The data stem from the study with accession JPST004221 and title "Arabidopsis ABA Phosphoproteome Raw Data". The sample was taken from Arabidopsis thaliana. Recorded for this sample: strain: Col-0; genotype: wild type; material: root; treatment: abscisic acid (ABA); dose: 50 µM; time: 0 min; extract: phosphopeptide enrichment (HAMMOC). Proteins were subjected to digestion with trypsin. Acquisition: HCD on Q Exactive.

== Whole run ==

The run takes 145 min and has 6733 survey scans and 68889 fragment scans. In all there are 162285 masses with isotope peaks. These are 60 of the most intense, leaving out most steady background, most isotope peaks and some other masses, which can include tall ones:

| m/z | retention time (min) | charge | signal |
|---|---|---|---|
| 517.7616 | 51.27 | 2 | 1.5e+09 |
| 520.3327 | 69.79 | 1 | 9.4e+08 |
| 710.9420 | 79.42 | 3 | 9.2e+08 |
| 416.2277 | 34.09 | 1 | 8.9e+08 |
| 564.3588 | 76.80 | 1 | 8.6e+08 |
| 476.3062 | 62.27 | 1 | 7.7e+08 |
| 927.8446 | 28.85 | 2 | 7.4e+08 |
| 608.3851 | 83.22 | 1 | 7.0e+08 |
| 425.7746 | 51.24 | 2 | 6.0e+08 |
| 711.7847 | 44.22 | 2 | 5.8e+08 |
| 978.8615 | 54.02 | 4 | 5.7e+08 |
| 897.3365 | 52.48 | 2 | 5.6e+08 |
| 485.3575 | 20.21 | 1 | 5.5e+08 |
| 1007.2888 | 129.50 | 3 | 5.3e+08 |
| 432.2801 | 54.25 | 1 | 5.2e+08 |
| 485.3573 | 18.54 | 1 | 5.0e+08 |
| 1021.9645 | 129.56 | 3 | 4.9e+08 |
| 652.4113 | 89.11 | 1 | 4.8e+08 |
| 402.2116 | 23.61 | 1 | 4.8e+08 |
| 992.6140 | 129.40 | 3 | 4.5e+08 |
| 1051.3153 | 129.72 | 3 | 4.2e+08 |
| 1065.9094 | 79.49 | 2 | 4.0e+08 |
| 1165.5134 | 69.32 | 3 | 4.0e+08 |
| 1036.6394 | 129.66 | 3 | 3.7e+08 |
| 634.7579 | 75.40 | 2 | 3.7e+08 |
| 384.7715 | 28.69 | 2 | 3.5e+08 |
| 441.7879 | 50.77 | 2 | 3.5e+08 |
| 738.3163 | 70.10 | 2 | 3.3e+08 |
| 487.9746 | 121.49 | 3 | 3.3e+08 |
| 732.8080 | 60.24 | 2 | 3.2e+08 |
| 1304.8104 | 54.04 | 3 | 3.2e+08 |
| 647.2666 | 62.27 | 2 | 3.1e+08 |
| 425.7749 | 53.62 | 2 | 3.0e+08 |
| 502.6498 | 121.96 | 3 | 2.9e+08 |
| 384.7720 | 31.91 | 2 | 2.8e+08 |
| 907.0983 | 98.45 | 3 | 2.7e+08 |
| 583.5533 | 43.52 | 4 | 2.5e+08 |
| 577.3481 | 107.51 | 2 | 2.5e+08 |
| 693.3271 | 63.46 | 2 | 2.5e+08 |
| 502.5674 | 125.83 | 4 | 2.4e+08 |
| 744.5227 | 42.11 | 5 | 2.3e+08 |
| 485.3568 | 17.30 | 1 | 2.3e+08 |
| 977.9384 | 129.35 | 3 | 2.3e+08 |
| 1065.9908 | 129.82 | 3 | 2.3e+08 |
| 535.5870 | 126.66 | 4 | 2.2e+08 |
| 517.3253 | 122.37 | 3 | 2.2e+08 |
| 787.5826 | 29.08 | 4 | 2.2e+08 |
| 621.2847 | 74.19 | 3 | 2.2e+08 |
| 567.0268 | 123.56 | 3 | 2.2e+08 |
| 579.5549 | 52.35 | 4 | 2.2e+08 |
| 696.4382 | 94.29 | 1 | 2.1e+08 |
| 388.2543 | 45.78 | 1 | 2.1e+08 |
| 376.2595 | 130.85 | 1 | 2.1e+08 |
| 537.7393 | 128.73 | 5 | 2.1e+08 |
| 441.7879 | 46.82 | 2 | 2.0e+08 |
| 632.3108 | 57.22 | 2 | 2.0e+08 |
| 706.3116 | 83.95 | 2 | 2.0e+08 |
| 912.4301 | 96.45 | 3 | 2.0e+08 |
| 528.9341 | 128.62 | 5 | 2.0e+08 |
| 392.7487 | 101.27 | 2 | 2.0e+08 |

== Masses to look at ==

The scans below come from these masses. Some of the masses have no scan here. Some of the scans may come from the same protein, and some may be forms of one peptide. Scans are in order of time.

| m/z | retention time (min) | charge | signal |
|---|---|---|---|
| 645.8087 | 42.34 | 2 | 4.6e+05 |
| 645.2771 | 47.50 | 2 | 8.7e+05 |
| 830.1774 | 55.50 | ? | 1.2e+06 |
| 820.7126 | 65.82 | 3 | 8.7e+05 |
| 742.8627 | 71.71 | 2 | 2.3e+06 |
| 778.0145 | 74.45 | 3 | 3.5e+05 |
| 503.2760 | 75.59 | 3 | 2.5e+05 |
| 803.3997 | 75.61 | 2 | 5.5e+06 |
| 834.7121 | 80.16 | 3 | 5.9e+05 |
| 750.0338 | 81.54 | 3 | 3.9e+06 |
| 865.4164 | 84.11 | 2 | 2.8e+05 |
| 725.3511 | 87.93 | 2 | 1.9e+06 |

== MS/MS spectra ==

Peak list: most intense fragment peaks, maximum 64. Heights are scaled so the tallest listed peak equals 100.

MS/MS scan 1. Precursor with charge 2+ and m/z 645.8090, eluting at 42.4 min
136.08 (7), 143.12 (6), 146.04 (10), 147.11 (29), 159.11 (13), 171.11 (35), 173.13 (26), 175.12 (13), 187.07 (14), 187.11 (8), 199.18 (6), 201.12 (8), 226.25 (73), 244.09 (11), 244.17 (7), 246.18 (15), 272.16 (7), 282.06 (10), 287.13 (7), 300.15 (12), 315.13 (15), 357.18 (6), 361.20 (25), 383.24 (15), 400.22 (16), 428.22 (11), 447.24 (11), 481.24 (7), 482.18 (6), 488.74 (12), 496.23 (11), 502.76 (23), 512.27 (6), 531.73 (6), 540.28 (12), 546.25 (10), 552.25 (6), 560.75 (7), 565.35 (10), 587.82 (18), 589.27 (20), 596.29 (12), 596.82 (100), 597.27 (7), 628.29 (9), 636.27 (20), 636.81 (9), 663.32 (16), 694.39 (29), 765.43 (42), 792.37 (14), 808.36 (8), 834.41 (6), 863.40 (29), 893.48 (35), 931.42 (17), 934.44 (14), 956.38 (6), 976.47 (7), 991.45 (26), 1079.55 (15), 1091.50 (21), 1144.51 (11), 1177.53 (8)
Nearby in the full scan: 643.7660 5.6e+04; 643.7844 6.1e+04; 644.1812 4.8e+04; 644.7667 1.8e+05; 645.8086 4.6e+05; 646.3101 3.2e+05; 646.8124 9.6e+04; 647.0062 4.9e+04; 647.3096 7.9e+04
Proposed peptide: LGEGAAES(ph)LHVK, 0.99
Protein: Fructose-bisphosphate aldolase 6, cytosolic (FBA6, Q9SJQ9)
Ion assignments:
147.11 → y1
246.18 → y2
383.24 → y3
663.32 → y5
792.37 → y6
863.40 → y7
934.44 → y8
991.45 → y9
496.23 → y9++
560.75 → y10++
1177.53 → y11
589.27 → y11++
171.11 → b2
300.15 → b3
357.18 → b4
428.22 → b5
628.29 → b7
1144.51 → b11
565.35 → y5-H3PO4
694.39 → y6-H3PO4
765.43 → y7-H3PO4
893.48 → y9-H3PO4
447.24 → y9-H3PO4++
552.25 → y10-NH3++
1079.55 → y11-H3PO4
540.28 → y11-H3PO4++
481.24 → b6-H2O
143.12 → a2
272.16 → a3
400.22 → a5
596.82 → prec-H3PO4++
636.81 → prec-H2O++
187.07 → int(GE)
244.09 → int(GEG)
315.13 → int(GEGA)

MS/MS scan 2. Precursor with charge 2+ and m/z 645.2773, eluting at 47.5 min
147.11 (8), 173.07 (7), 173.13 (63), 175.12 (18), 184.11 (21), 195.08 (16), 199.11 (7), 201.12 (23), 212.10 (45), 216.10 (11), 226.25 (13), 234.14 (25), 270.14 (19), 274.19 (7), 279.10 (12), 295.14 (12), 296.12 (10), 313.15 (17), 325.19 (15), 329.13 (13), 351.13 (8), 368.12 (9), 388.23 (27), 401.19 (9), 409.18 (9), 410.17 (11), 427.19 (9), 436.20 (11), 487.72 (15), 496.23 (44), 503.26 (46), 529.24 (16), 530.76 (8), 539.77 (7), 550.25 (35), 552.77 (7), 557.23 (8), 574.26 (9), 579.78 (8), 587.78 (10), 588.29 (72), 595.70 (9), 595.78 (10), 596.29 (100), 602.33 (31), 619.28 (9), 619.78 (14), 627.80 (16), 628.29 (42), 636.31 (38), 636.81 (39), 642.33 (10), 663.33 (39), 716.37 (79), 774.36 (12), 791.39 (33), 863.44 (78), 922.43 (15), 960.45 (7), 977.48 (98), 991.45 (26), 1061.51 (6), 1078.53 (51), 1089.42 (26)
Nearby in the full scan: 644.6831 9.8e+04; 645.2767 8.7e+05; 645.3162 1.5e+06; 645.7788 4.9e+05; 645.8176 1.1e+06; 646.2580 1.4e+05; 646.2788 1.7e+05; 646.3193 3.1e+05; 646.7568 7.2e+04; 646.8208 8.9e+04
Proposed peptide: SLS(ph)MQINSDSK, 0.99
Protein: Type I inositol polyphosphate 5-phosphatase 1 (IP5P1, Q84MA2)
Ion assignments:
147.11 → y1
234.14 → y2
436.20 → y4
550.25 → y5
663.33 → y6
791.39 → y7
922.43 → y8
1089.42 → y9
201.12 → b2
368.12 → b3
774.36 → y7-NH3
991.45 → y9-H3PO4
496.23 → y9-H3PO4++
552.77 → y10-H3PO4++
270.14 → b3-H3PO4
401.19 → b4-H3PO4
529.24 → b5-H3PO4
642.33 → b6-H3PO4
173.13 → a2
596.29 → prec-H3PO4++
Apparently also in the isolation window: NPTNFNVDNVR, charge 2, m/z 645.32; its peaks: y1 175.12, b2 212.10, y2 274.19, b3 313.15, y3 388.23, b4 427.19, y4 503.26, b5 574.26, y5 602.33, y6 716.37, y7 863.44, y8 977.48, y9 1078.53

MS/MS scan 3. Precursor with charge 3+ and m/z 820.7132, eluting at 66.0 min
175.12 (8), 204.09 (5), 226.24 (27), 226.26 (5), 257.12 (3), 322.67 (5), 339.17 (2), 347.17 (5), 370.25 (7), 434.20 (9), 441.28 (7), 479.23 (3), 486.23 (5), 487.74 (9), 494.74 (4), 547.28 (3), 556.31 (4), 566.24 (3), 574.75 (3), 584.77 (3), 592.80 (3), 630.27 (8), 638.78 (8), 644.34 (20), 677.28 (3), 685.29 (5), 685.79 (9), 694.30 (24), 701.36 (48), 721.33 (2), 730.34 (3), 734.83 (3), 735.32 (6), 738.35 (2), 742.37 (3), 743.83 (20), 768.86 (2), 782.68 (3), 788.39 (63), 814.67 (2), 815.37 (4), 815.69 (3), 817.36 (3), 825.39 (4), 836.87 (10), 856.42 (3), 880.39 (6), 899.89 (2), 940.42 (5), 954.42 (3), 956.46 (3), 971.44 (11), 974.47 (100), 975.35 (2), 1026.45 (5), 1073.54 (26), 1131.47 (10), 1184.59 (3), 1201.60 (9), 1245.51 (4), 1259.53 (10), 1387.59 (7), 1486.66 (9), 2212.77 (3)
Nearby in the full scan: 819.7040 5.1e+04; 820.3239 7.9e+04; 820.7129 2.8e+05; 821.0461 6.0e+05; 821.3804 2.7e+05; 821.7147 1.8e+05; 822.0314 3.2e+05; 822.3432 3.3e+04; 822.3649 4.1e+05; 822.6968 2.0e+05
Proposed peptide: KIQAN(deam)GENDC(cam)QQVWSGPLSGDR, 0.99
Protein: Alpha-galactosidase 3 (AGAL3, Q8VXZ7)
Ion assignments:
175.12 → y1
347.17 → y3
434.20 → y4
547.28 → y5
644.34 → y6
322.67 → y6++
701.36 → y7
788.39 → y8
974.47 → y9
487.74 → y9++
1073.54 → y10
1201.60 → y11
370.25 → b3
441.28 → b4
556.31 → b5
742.37 → b7
856.42 → b8
971.44 → b9
486.23 → b9++
1131.47 → b10
566.24 → b10++
1259.53 → b11
630.27 → b11++
1387.59 → b12
694.30 → b12++
1486.66 → b13
743.83 → b13++
836.87 → b14++
880.39 → b15++
956.46 → y9-H2O
479.23 → y9-NH3++
954.42 → b9-NH3
685.29 → b12-H2O++
685.79 → b12-NH3++
734.83 → b13-H2O++
735.32 → b13-NH3++
899.89 → b16-H2O++
257.12 → int(QQ)

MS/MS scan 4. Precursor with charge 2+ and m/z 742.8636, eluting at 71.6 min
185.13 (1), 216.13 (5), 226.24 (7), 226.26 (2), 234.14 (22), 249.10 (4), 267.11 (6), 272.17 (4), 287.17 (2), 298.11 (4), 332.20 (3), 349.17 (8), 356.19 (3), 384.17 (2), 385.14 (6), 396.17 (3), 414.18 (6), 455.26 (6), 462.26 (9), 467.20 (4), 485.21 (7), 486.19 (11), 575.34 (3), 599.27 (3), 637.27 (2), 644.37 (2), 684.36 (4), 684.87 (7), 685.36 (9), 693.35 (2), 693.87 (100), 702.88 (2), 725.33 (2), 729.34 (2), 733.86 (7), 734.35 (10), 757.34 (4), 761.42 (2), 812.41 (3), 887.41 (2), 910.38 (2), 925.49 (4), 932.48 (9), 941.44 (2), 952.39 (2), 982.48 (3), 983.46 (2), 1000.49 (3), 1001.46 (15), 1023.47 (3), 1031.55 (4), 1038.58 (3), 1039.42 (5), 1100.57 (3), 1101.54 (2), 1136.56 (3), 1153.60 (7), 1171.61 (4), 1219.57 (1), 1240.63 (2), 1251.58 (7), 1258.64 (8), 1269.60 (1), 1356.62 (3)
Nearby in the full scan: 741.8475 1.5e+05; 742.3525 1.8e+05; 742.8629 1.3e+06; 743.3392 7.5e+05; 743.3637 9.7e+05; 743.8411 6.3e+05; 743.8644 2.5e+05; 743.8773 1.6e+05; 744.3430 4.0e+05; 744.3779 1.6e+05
Proposed peptide: KSAS(ph)VGNWILDSK, 0.99
Protein: Protein kinase superfamily protein (At4g10730, F4JMF4)
Ion assignments:
234.14 → y2
349.17 → y3
462.26 → y4
575.34 → y5
761.42 → y6
932.48 → y8
1031.55 → y9
1356.62 → y12
216.13 → b2
287.17 → b3
910.38 → b8
1023.47 → b9
1136.56 → b10
1251.58 → b11
1100.57 → y10-H3PO4
1171.61 → y11-H3PO4
1258.64 → y12-H3PO4
356.19 → b4-H3PO4
455.26 → b5-H3PO4
812.41 → b8-H3PO4
925.49 → b9-H3PO4
1038.58 → b10-H3PO4
1153.60 → b11-H3PO4
1240.63 → b12-H3PO4
693.87 → prec-H3PO4++
733.86 → prec-H2O++
734.35 → prec-NH3++

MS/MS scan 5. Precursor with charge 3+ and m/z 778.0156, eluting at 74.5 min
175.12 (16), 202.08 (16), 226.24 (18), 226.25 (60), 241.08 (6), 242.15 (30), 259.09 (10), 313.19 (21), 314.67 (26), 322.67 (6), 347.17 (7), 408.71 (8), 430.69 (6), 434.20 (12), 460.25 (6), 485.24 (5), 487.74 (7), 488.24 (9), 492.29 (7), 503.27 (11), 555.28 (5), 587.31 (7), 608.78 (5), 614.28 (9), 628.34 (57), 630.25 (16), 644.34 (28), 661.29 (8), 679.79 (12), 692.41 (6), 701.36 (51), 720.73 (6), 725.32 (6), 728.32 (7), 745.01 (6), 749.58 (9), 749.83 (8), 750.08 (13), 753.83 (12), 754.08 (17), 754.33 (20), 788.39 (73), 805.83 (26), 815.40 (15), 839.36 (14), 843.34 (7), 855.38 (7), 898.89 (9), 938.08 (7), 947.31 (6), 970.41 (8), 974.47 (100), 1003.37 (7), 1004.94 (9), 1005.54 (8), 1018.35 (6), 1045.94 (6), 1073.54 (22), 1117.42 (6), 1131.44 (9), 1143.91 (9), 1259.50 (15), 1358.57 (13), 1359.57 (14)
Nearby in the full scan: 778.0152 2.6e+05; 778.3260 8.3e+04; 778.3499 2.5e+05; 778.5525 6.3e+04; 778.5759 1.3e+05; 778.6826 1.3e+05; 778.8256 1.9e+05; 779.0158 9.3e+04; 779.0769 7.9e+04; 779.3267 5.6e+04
Compared with scan 3, the neutral mass is about 128.09 Da lighter. The peaks in common include that scan's y4, y6, y6++, y7, y8, y9, y9++ and y10. Shifted by that mass: that scan's b3 to 242.15 (b2 here), b4 to 313.19 (b3 here), b7 to 614.28 (b6 here), b8 to 728.32 (b7 here), b9 to 843.34 (b8 here).
Proposed peptide: IQAN(deam)GENDC(cam)QQVWSGPLSGDR, 0.95
Protein: Alpha-galactosidase 3 (AGAL3, Q8VXZ7)
Ion assignments:
175.12 → y1
347.17 → y3
434.20 → y4
644.34 → y6
322.67 → y6++
701.36 → y7
788.39 → y8
974.47 → y9
487.74 → y9++
1073.54 → y10
1045.94 → y19++
242.15 → b2
313.19 → b3
485.24 → b5
614.28 → b6
728.32 → b7
843.34 → b8
1131.44 → b10
1259.50 → b11
1358.57 → b12
488.24 → y9++ M+1
1359.57 → b12 M+1

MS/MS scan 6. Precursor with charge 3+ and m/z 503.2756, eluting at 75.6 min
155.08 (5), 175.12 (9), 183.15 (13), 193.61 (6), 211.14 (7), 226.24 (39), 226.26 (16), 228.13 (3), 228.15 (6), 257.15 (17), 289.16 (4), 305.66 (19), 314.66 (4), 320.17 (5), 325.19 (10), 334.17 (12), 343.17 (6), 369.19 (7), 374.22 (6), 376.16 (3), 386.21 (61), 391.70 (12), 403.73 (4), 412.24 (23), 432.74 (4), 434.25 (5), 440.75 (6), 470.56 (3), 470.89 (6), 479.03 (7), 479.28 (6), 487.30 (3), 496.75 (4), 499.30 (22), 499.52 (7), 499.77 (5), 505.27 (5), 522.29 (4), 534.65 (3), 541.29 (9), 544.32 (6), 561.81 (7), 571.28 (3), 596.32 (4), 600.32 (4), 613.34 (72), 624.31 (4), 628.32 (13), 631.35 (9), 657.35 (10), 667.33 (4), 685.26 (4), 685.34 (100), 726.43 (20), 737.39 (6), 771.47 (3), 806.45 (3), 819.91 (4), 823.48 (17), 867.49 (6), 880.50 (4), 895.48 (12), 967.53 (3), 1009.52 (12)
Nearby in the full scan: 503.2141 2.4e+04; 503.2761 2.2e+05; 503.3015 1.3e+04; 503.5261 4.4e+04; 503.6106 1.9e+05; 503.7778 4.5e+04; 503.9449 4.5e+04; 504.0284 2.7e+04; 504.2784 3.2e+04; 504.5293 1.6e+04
Proposed peptide: RAPS(-h2o)FSGPLNLPNR, 0.80
Protein: Protein kinase superfamily protein (At4g10730, F4JMF4), if the peptide is right
Ion assignments:
175.12 → y1
289.16 → y2
386.21 → y3
193.61 → y3++
499.30 → y4
613.34 → y5
726.43 → y6
823.48 → y7
412.24 → y7++
880.50 → y8
440.75 → y8++
967.53 → y9
228.15 → b2
541.29 → b5
628.32 → b6
314.66 → b6++
685.34 → b7
343.17 → b7++
391.70 → b8++
895.48 → b9
1009.52 → b10
505.27 → b10++
561.81 → b11++
369.19 → y3-NH3
596.32 → y5-NH3
806.45 → y7-NH3
403.73 → y7-NH3++
305.66 → b6-H2O++
667.33 → b7-H2O
334.17 → b7-H2O++
496.75 → b10-NH3++
657.35 → a7
867.49 → a9
155.08 → int(GP)
183.15 → int(PL-CO)
211.14 → int(PL)
228.13 → int(LN)
325.19 → int(PLN)

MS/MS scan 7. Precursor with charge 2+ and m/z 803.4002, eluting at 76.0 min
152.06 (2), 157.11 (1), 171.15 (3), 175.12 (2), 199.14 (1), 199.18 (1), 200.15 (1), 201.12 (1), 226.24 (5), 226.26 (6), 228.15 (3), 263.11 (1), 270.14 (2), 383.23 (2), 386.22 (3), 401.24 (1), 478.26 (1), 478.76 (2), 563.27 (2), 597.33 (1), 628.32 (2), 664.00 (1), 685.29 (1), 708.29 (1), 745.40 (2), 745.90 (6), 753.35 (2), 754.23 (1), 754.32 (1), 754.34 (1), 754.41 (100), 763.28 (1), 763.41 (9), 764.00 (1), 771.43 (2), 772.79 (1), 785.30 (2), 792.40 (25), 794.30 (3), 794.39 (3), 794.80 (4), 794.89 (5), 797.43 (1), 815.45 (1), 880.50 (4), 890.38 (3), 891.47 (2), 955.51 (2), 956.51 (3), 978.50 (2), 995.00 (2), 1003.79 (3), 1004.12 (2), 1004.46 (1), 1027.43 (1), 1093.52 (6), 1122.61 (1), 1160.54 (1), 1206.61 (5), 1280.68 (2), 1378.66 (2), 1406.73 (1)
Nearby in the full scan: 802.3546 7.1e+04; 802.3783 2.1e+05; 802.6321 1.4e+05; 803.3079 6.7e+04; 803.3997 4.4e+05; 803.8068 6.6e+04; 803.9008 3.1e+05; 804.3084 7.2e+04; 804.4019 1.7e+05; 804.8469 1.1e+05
Proposed peptide: RAPS(ph)FSGPLNLPNR, 0.50; RAPSFS(ph)GPLNLPNR, 0.40
Protein: Protein kinase superfamily protein (At4g10730, F4JMF4)
Ion assignments for the first candidate:
175.12 → y1
386.22 → y3
880.50 → y8
1378.66 → y12
228.15 → b2
157.11 → y1-H2O
1280.68 → y12-H3PO4
628.32 → b6-H3PO4
708.29 → b6-H2O
1122.61 → b11-H3PO4
200.15 → a2
754.41 → prec-H3PO4++
794.39 → prec-H2O++
794.89 → prec-NH3++

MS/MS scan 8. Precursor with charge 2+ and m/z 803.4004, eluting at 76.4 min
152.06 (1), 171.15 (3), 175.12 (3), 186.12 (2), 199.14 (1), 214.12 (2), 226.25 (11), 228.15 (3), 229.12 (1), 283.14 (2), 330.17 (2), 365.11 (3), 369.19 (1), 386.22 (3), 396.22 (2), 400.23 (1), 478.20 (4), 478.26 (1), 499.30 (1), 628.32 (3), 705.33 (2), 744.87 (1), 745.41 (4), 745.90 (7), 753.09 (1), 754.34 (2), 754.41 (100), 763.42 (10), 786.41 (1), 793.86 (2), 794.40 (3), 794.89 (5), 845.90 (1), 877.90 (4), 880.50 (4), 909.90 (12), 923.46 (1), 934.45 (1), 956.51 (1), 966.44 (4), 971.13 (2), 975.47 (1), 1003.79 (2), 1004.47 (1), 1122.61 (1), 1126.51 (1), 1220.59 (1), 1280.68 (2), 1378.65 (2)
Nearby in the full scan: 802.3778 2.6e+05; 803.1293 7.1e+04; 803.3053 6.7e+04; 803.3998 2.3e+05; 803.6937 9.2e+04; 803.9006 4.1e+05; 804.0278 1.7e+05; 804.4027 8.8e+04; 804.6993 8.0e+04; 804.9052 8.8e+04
Proposed peptide: RAPSFS(ph)GPLNLPNR, 0.60; RAPS(ph)FSGPLNLPNR, 0.30
Protein: Protein kinase superfamily protein (At4g10730, F4JMF4)
Ion assignments for the first candidate:
175.12 → y1
386.22 → y3
499.30 → y4
880.50 → y8
1378.65 → y12
228.15 → b2
1220.59 → b11
369.19 → y3-NH3
1280.68 → y12-H3PO4
628.32 → b6-H3PO4
1122.61 → b11-H3PO4
754.41 → prec-H3PO4++
794.40 → prec-H2O++
794.89 → prec-NH3++

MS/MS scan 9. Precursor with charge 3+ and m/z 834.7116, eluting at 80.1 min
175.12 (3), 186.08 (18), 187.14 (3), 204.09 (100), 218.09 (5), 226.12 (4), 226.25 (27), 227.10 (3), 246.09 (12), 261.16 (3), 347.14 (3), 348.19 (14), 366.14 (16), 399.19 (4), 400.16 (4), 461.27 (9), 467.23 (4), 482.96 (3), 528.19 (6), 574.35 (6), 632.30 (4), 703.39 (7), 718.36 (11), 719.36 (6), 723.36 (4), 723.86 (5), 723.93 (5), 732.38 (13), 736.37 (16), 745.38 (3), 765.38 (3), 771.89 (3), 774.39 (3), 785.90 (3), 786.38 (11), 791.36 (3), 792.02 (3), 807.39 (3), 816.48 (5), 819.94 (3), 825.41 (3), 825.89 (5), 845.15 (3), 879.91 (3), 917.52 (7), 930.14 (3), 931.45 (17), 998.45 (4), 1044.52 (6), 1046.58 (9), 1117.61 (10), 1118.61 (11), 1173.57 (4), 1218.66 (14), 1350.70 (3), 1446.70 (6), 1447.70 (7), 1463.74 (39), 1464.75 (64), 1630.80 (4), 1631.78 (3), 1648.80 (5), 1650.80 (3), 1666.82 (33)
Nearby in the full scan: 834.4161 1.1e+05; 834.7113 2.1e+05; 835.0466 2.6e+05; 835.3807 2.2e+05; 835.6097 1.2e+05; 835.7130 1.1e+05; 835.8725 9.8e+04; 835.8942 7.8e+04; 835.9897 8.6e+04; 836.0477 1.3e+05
Proposed peptide: NMTAETLEILSNK with an N-glycan of about 1038 Da, composition not settled, 0.90
Protein: Alpha-galactosidase 3 (AGAL3, Q8VXZ7)
Ion assignments:
261.16 → y2
348.19 → y3
461.27 → y4
574.35 → y5
703.39 → y6
816.48 → y7
917.52 → y8
1046.58 → y9
1117.61 → y10
1218.66 → y11
246.09 → b2
347.14 → b3
400.16 → b4-H2O
218.09 → a2
186.08 → ox HexNAc-H2O
204.09 → ox HexNAc
366.14 → ox HexHexNAc
528.19 → ox Hex2HexNAc
732.38 → Y0++
1463.74 → Y0
1666.82 → Y1
1118.61 → y10 M+1
1464.75 → Y0 M+1

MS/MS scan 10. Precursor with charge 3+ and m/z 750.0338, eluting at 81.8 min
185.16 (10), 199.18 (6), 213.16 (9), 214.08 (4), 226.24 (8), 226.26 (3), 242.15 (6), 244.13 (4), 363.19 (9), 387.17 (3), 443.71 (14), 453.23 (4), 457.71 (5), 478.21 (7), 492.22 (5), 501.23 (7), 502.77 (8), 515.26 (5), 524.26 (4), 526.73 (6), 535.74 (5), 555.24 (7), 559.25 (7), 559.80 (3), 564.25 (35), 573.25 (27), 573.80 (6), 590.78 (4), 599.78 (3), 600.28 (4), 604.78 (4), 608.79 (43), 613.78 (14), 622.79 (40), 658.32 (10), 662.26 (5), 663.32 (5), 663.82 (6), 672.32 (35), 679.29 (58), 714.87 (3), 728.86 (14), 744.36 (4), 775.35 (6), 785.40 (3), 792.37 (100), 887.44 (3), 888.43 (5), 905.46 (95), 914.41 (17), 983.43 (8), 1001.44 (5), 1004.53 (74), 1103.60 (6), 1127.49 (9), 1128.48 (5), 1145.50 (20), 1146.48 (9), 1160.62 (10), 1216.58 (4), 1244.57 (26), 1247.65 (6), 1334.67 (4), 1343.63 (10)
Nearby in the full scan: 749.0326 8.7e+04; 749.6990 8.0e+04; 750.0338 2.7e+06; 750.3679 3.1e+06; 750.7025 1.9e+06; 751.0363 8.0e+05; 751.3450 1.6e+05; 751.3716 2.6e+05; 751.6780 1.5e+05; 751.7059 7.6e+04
Proposed peptide: LQTHS(ph)GPLSSGVVLINSDSEK, 0.80; LQT(ph)HSGPLSSGVVLINSDSEK, 0.20
Protein: Protein kinase superfamily protein (At4g10730, F4JMF4)
Ion assignments for the first candidate:
363.19 → y3
478.21 → y4
679.29 → y6
792.37 → y7
905.46 → y8
453.23 → y8++
1004.53 → y9
502.77 → y9++
1103.60 → y10
1160.62 → y11
1247.65 → y12
1334.67 → y13
242.15 → b2
914.41 → b8
457.71 → b8++
1001.44 → b9
501.23 → b9++
1145.50 → b11
573.25 → b11++
1244.57 → b12
622.79 → b12++
1343.63 → b13
672.32 → b13++
728.86 → b14++
785.40 → b15++
662.26 → y6-NH3
775.35 → y7-NH3
887.44 → y8-H2O
888.43 → y8-NH3
983.43 → b9-H2O
492.22 → b9-H2O++
535.74 → b10-H2O++
1127.49 → b11-H2O
1128.48 → b11-NH3
524.26 → b11-H3PO4++
564.25 → b11-H2O++
573.80 → b12-H3PO4++
613.78 → b12-H2O++
663.32 → b13-H2O++
1216.58 → a12
744.36 → prec-NH3+++
185.16 → int(VL-CO)
213.16 → int(VL)
244.13 → int(SGV)

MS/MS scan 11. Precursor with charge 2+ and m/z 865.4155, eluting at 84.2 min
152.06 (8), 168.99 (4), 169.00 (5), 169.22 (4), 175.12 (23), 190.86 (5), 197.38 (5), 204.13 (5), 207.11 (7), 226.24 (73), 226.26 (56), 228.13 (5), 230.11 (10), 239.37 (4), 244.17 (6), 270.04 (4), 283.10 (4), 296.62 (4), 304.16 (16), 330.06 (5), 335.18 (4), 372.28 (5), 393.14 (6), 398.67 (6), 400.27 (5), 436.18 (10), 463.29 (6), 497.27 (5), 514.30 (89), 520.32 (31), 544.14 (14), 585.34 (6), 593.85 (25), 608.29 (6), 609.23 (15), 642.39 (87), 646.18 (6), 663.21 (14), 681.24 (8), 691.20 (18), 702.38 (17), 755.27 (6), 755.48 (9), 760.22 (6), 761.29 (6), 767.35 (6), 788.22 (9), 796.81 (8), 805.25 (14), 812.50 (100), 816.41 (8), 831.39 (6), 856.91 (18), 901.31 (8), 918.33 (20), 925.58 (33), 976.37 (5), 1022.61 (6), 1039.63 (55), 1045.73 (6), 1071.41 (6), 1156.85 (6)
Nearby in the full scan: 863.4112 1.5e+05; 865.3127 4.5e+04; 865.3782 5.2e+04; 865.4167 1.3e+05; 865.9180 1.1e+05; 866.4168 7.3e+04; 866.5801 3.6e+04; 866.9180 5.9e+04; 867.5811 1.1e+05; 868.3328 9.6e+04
Proposed peptide: YDNC(triox)FNLGIKPIER, 0.80
Protein: Alpha-galactosidase 3 (AGAL3, Q8VXZ7), if the peptide is right
Ion assignments:
175.12 → y1
304.16 → y2
514.30 → y4
642.39 → y5
755.48 → y6
812.50 → y7
925.58 → y8
463.29 → y8++
1039.63 → y9
520.32 → y9++
593.85 → y10++
393.14 → b3
544.14 → b4
691.20 → b5
805.25 → b6
918.33 → b7
497.27 → y4-NH3
585.34 → y10-NH3++
788.22 → b6-NH3
901.31 → b7-NH3
1071.41 → b9-NH3
663.21 → a5
856.91 → prec-NH3++
228.13 → int(NL)

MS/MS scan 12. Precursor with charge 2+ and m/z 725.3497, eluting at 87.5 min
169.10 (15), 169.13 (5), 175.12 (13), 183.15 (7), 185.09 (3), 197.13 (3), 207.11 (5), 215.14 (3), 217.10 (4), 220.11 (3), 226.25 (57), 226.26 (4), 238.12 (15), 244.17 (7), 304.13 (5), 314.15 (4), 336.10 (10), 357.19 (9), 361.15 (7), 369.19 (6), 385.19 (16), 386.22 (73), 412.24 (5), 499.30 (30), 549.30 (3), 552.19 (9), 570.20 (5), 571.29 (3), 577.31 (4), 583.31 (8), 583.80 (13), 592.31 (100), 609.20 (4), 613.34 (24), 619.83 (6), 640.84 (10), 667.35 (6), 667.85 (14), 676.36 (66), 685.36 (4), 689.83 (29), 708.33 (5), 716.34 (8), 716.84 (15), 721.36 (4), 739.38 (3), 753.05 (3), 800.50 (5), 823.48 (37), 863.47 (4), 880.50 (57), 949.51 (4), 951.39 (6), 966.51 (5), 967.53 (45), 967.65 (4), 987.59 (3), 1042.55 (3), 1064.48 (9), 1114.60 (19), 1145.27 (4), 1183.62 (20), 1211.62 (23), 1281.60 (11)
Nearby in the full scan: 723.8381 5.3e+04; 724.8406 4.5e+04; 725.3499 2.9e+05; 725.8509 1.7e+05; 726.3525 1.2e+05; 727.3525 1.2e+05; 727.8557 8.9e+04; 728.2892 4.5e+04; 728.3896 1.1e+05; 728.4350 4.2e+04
Proposed peptide: APS(ph)FSGPLNLPNR, 0.99
Protein: Protein kinase superfamily protein (At4g10730, F4JMF4)
Ion assignments:
175.12 → y1
386.22 → y3
499.30 → y4
613.34 → y5
823.48 → y7
412.24 → y7++
880.50 → y8
967.53 → y9
1114.60 → y10
1281.60 → y11
689.83 → y12++
169.10 → b2
336.10 → b3
570.20 → b5
951.39 → b9
1064.48 → b10
369.19 → y3-NH3
863.47 → y8-NH3
949.51 → y9-H2O
1183.62 → y11-H3PO4
592.31 → y11-H3PO4++
640.84 → y12-H3PO4++
238.12 → b3-H3PO4
385.19 → b4-H3PO4
552.19 → b5-H2O
609.20 → b6-H2O
739.38 → b8-H3PO4
966.51 → b10-H3PO4
676.36 → prec-H3PO4++
716.34 → prec-H2O++
716.84 → prec-NH3++

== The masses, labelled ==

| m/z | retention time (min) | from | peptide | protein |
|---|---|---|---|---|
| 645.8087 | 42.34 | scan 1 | LGEGAAES(ph)LHVK | FBA6 |
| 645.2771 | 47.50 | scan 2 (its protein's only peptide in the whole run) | SLS(ph)MQINSDSK | IP5P1 (rests on one peptide) |
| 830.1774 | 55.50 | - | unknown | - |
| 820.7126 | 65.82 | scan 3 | KIQAN(deam)GENDC(cam)QQVWSGPLSGDR | AGAL3 |
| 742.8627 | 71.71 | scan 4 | KSAS(ph)VGNWILDSK | Protein kinase superfamily protein (F4JMF4) |
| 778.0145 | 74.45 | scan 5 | IQAN(deam)GENDC(cam)QQVWSGPLSGDR | AGAL3 |
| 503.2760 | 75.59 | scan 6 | RAPS(-h2o)FSGPLNLPNR (uncertain) | Protein kinase superfamily protein (F4JMF4), if the peptide is right |
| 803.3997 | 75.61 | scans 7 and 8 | RAPSFS(ph)GPLNLPNR (site uncertain) | Protein kinase superfamily protein (F4JMF4) |
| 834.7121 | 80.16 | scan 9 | NMTAETLEILSNK carrying about 1038 Da of N-glycan of unsettled composition | AGAL3 |
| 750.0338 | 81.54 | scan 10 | LQTHS(ph)GPLSSGVVLINSDSEK (site uncertain) | Protein kinase superfamily protein (F4JMF4) |
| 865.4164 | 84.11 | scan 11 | YDNC(triox)FNLGIKPIER (uncertain) | AGAL3, if the peptide is right |
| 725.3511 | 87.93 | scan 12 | APS(ph)FSGPLNLPNR | Protein kinase superfamily protein (F4JMF4) |

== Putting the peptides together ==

- Scans 3, 5 and 9: 3 peptides of Alpha-galactosidase 3 (AGAL3, Q8VXZ7). These scans cover residues 315-327 and 343-364 of its 437 residues. Scan 11 may belong here too.
- Scans 4, 7, 8, 10 and 12: 4 peptides of Protein kinase superfamily protein (At4g10730, F4JMF4). These scans cover residues 472-492, 511-524 and 576-588 of its 711 residues. Scan 6 may belong here too.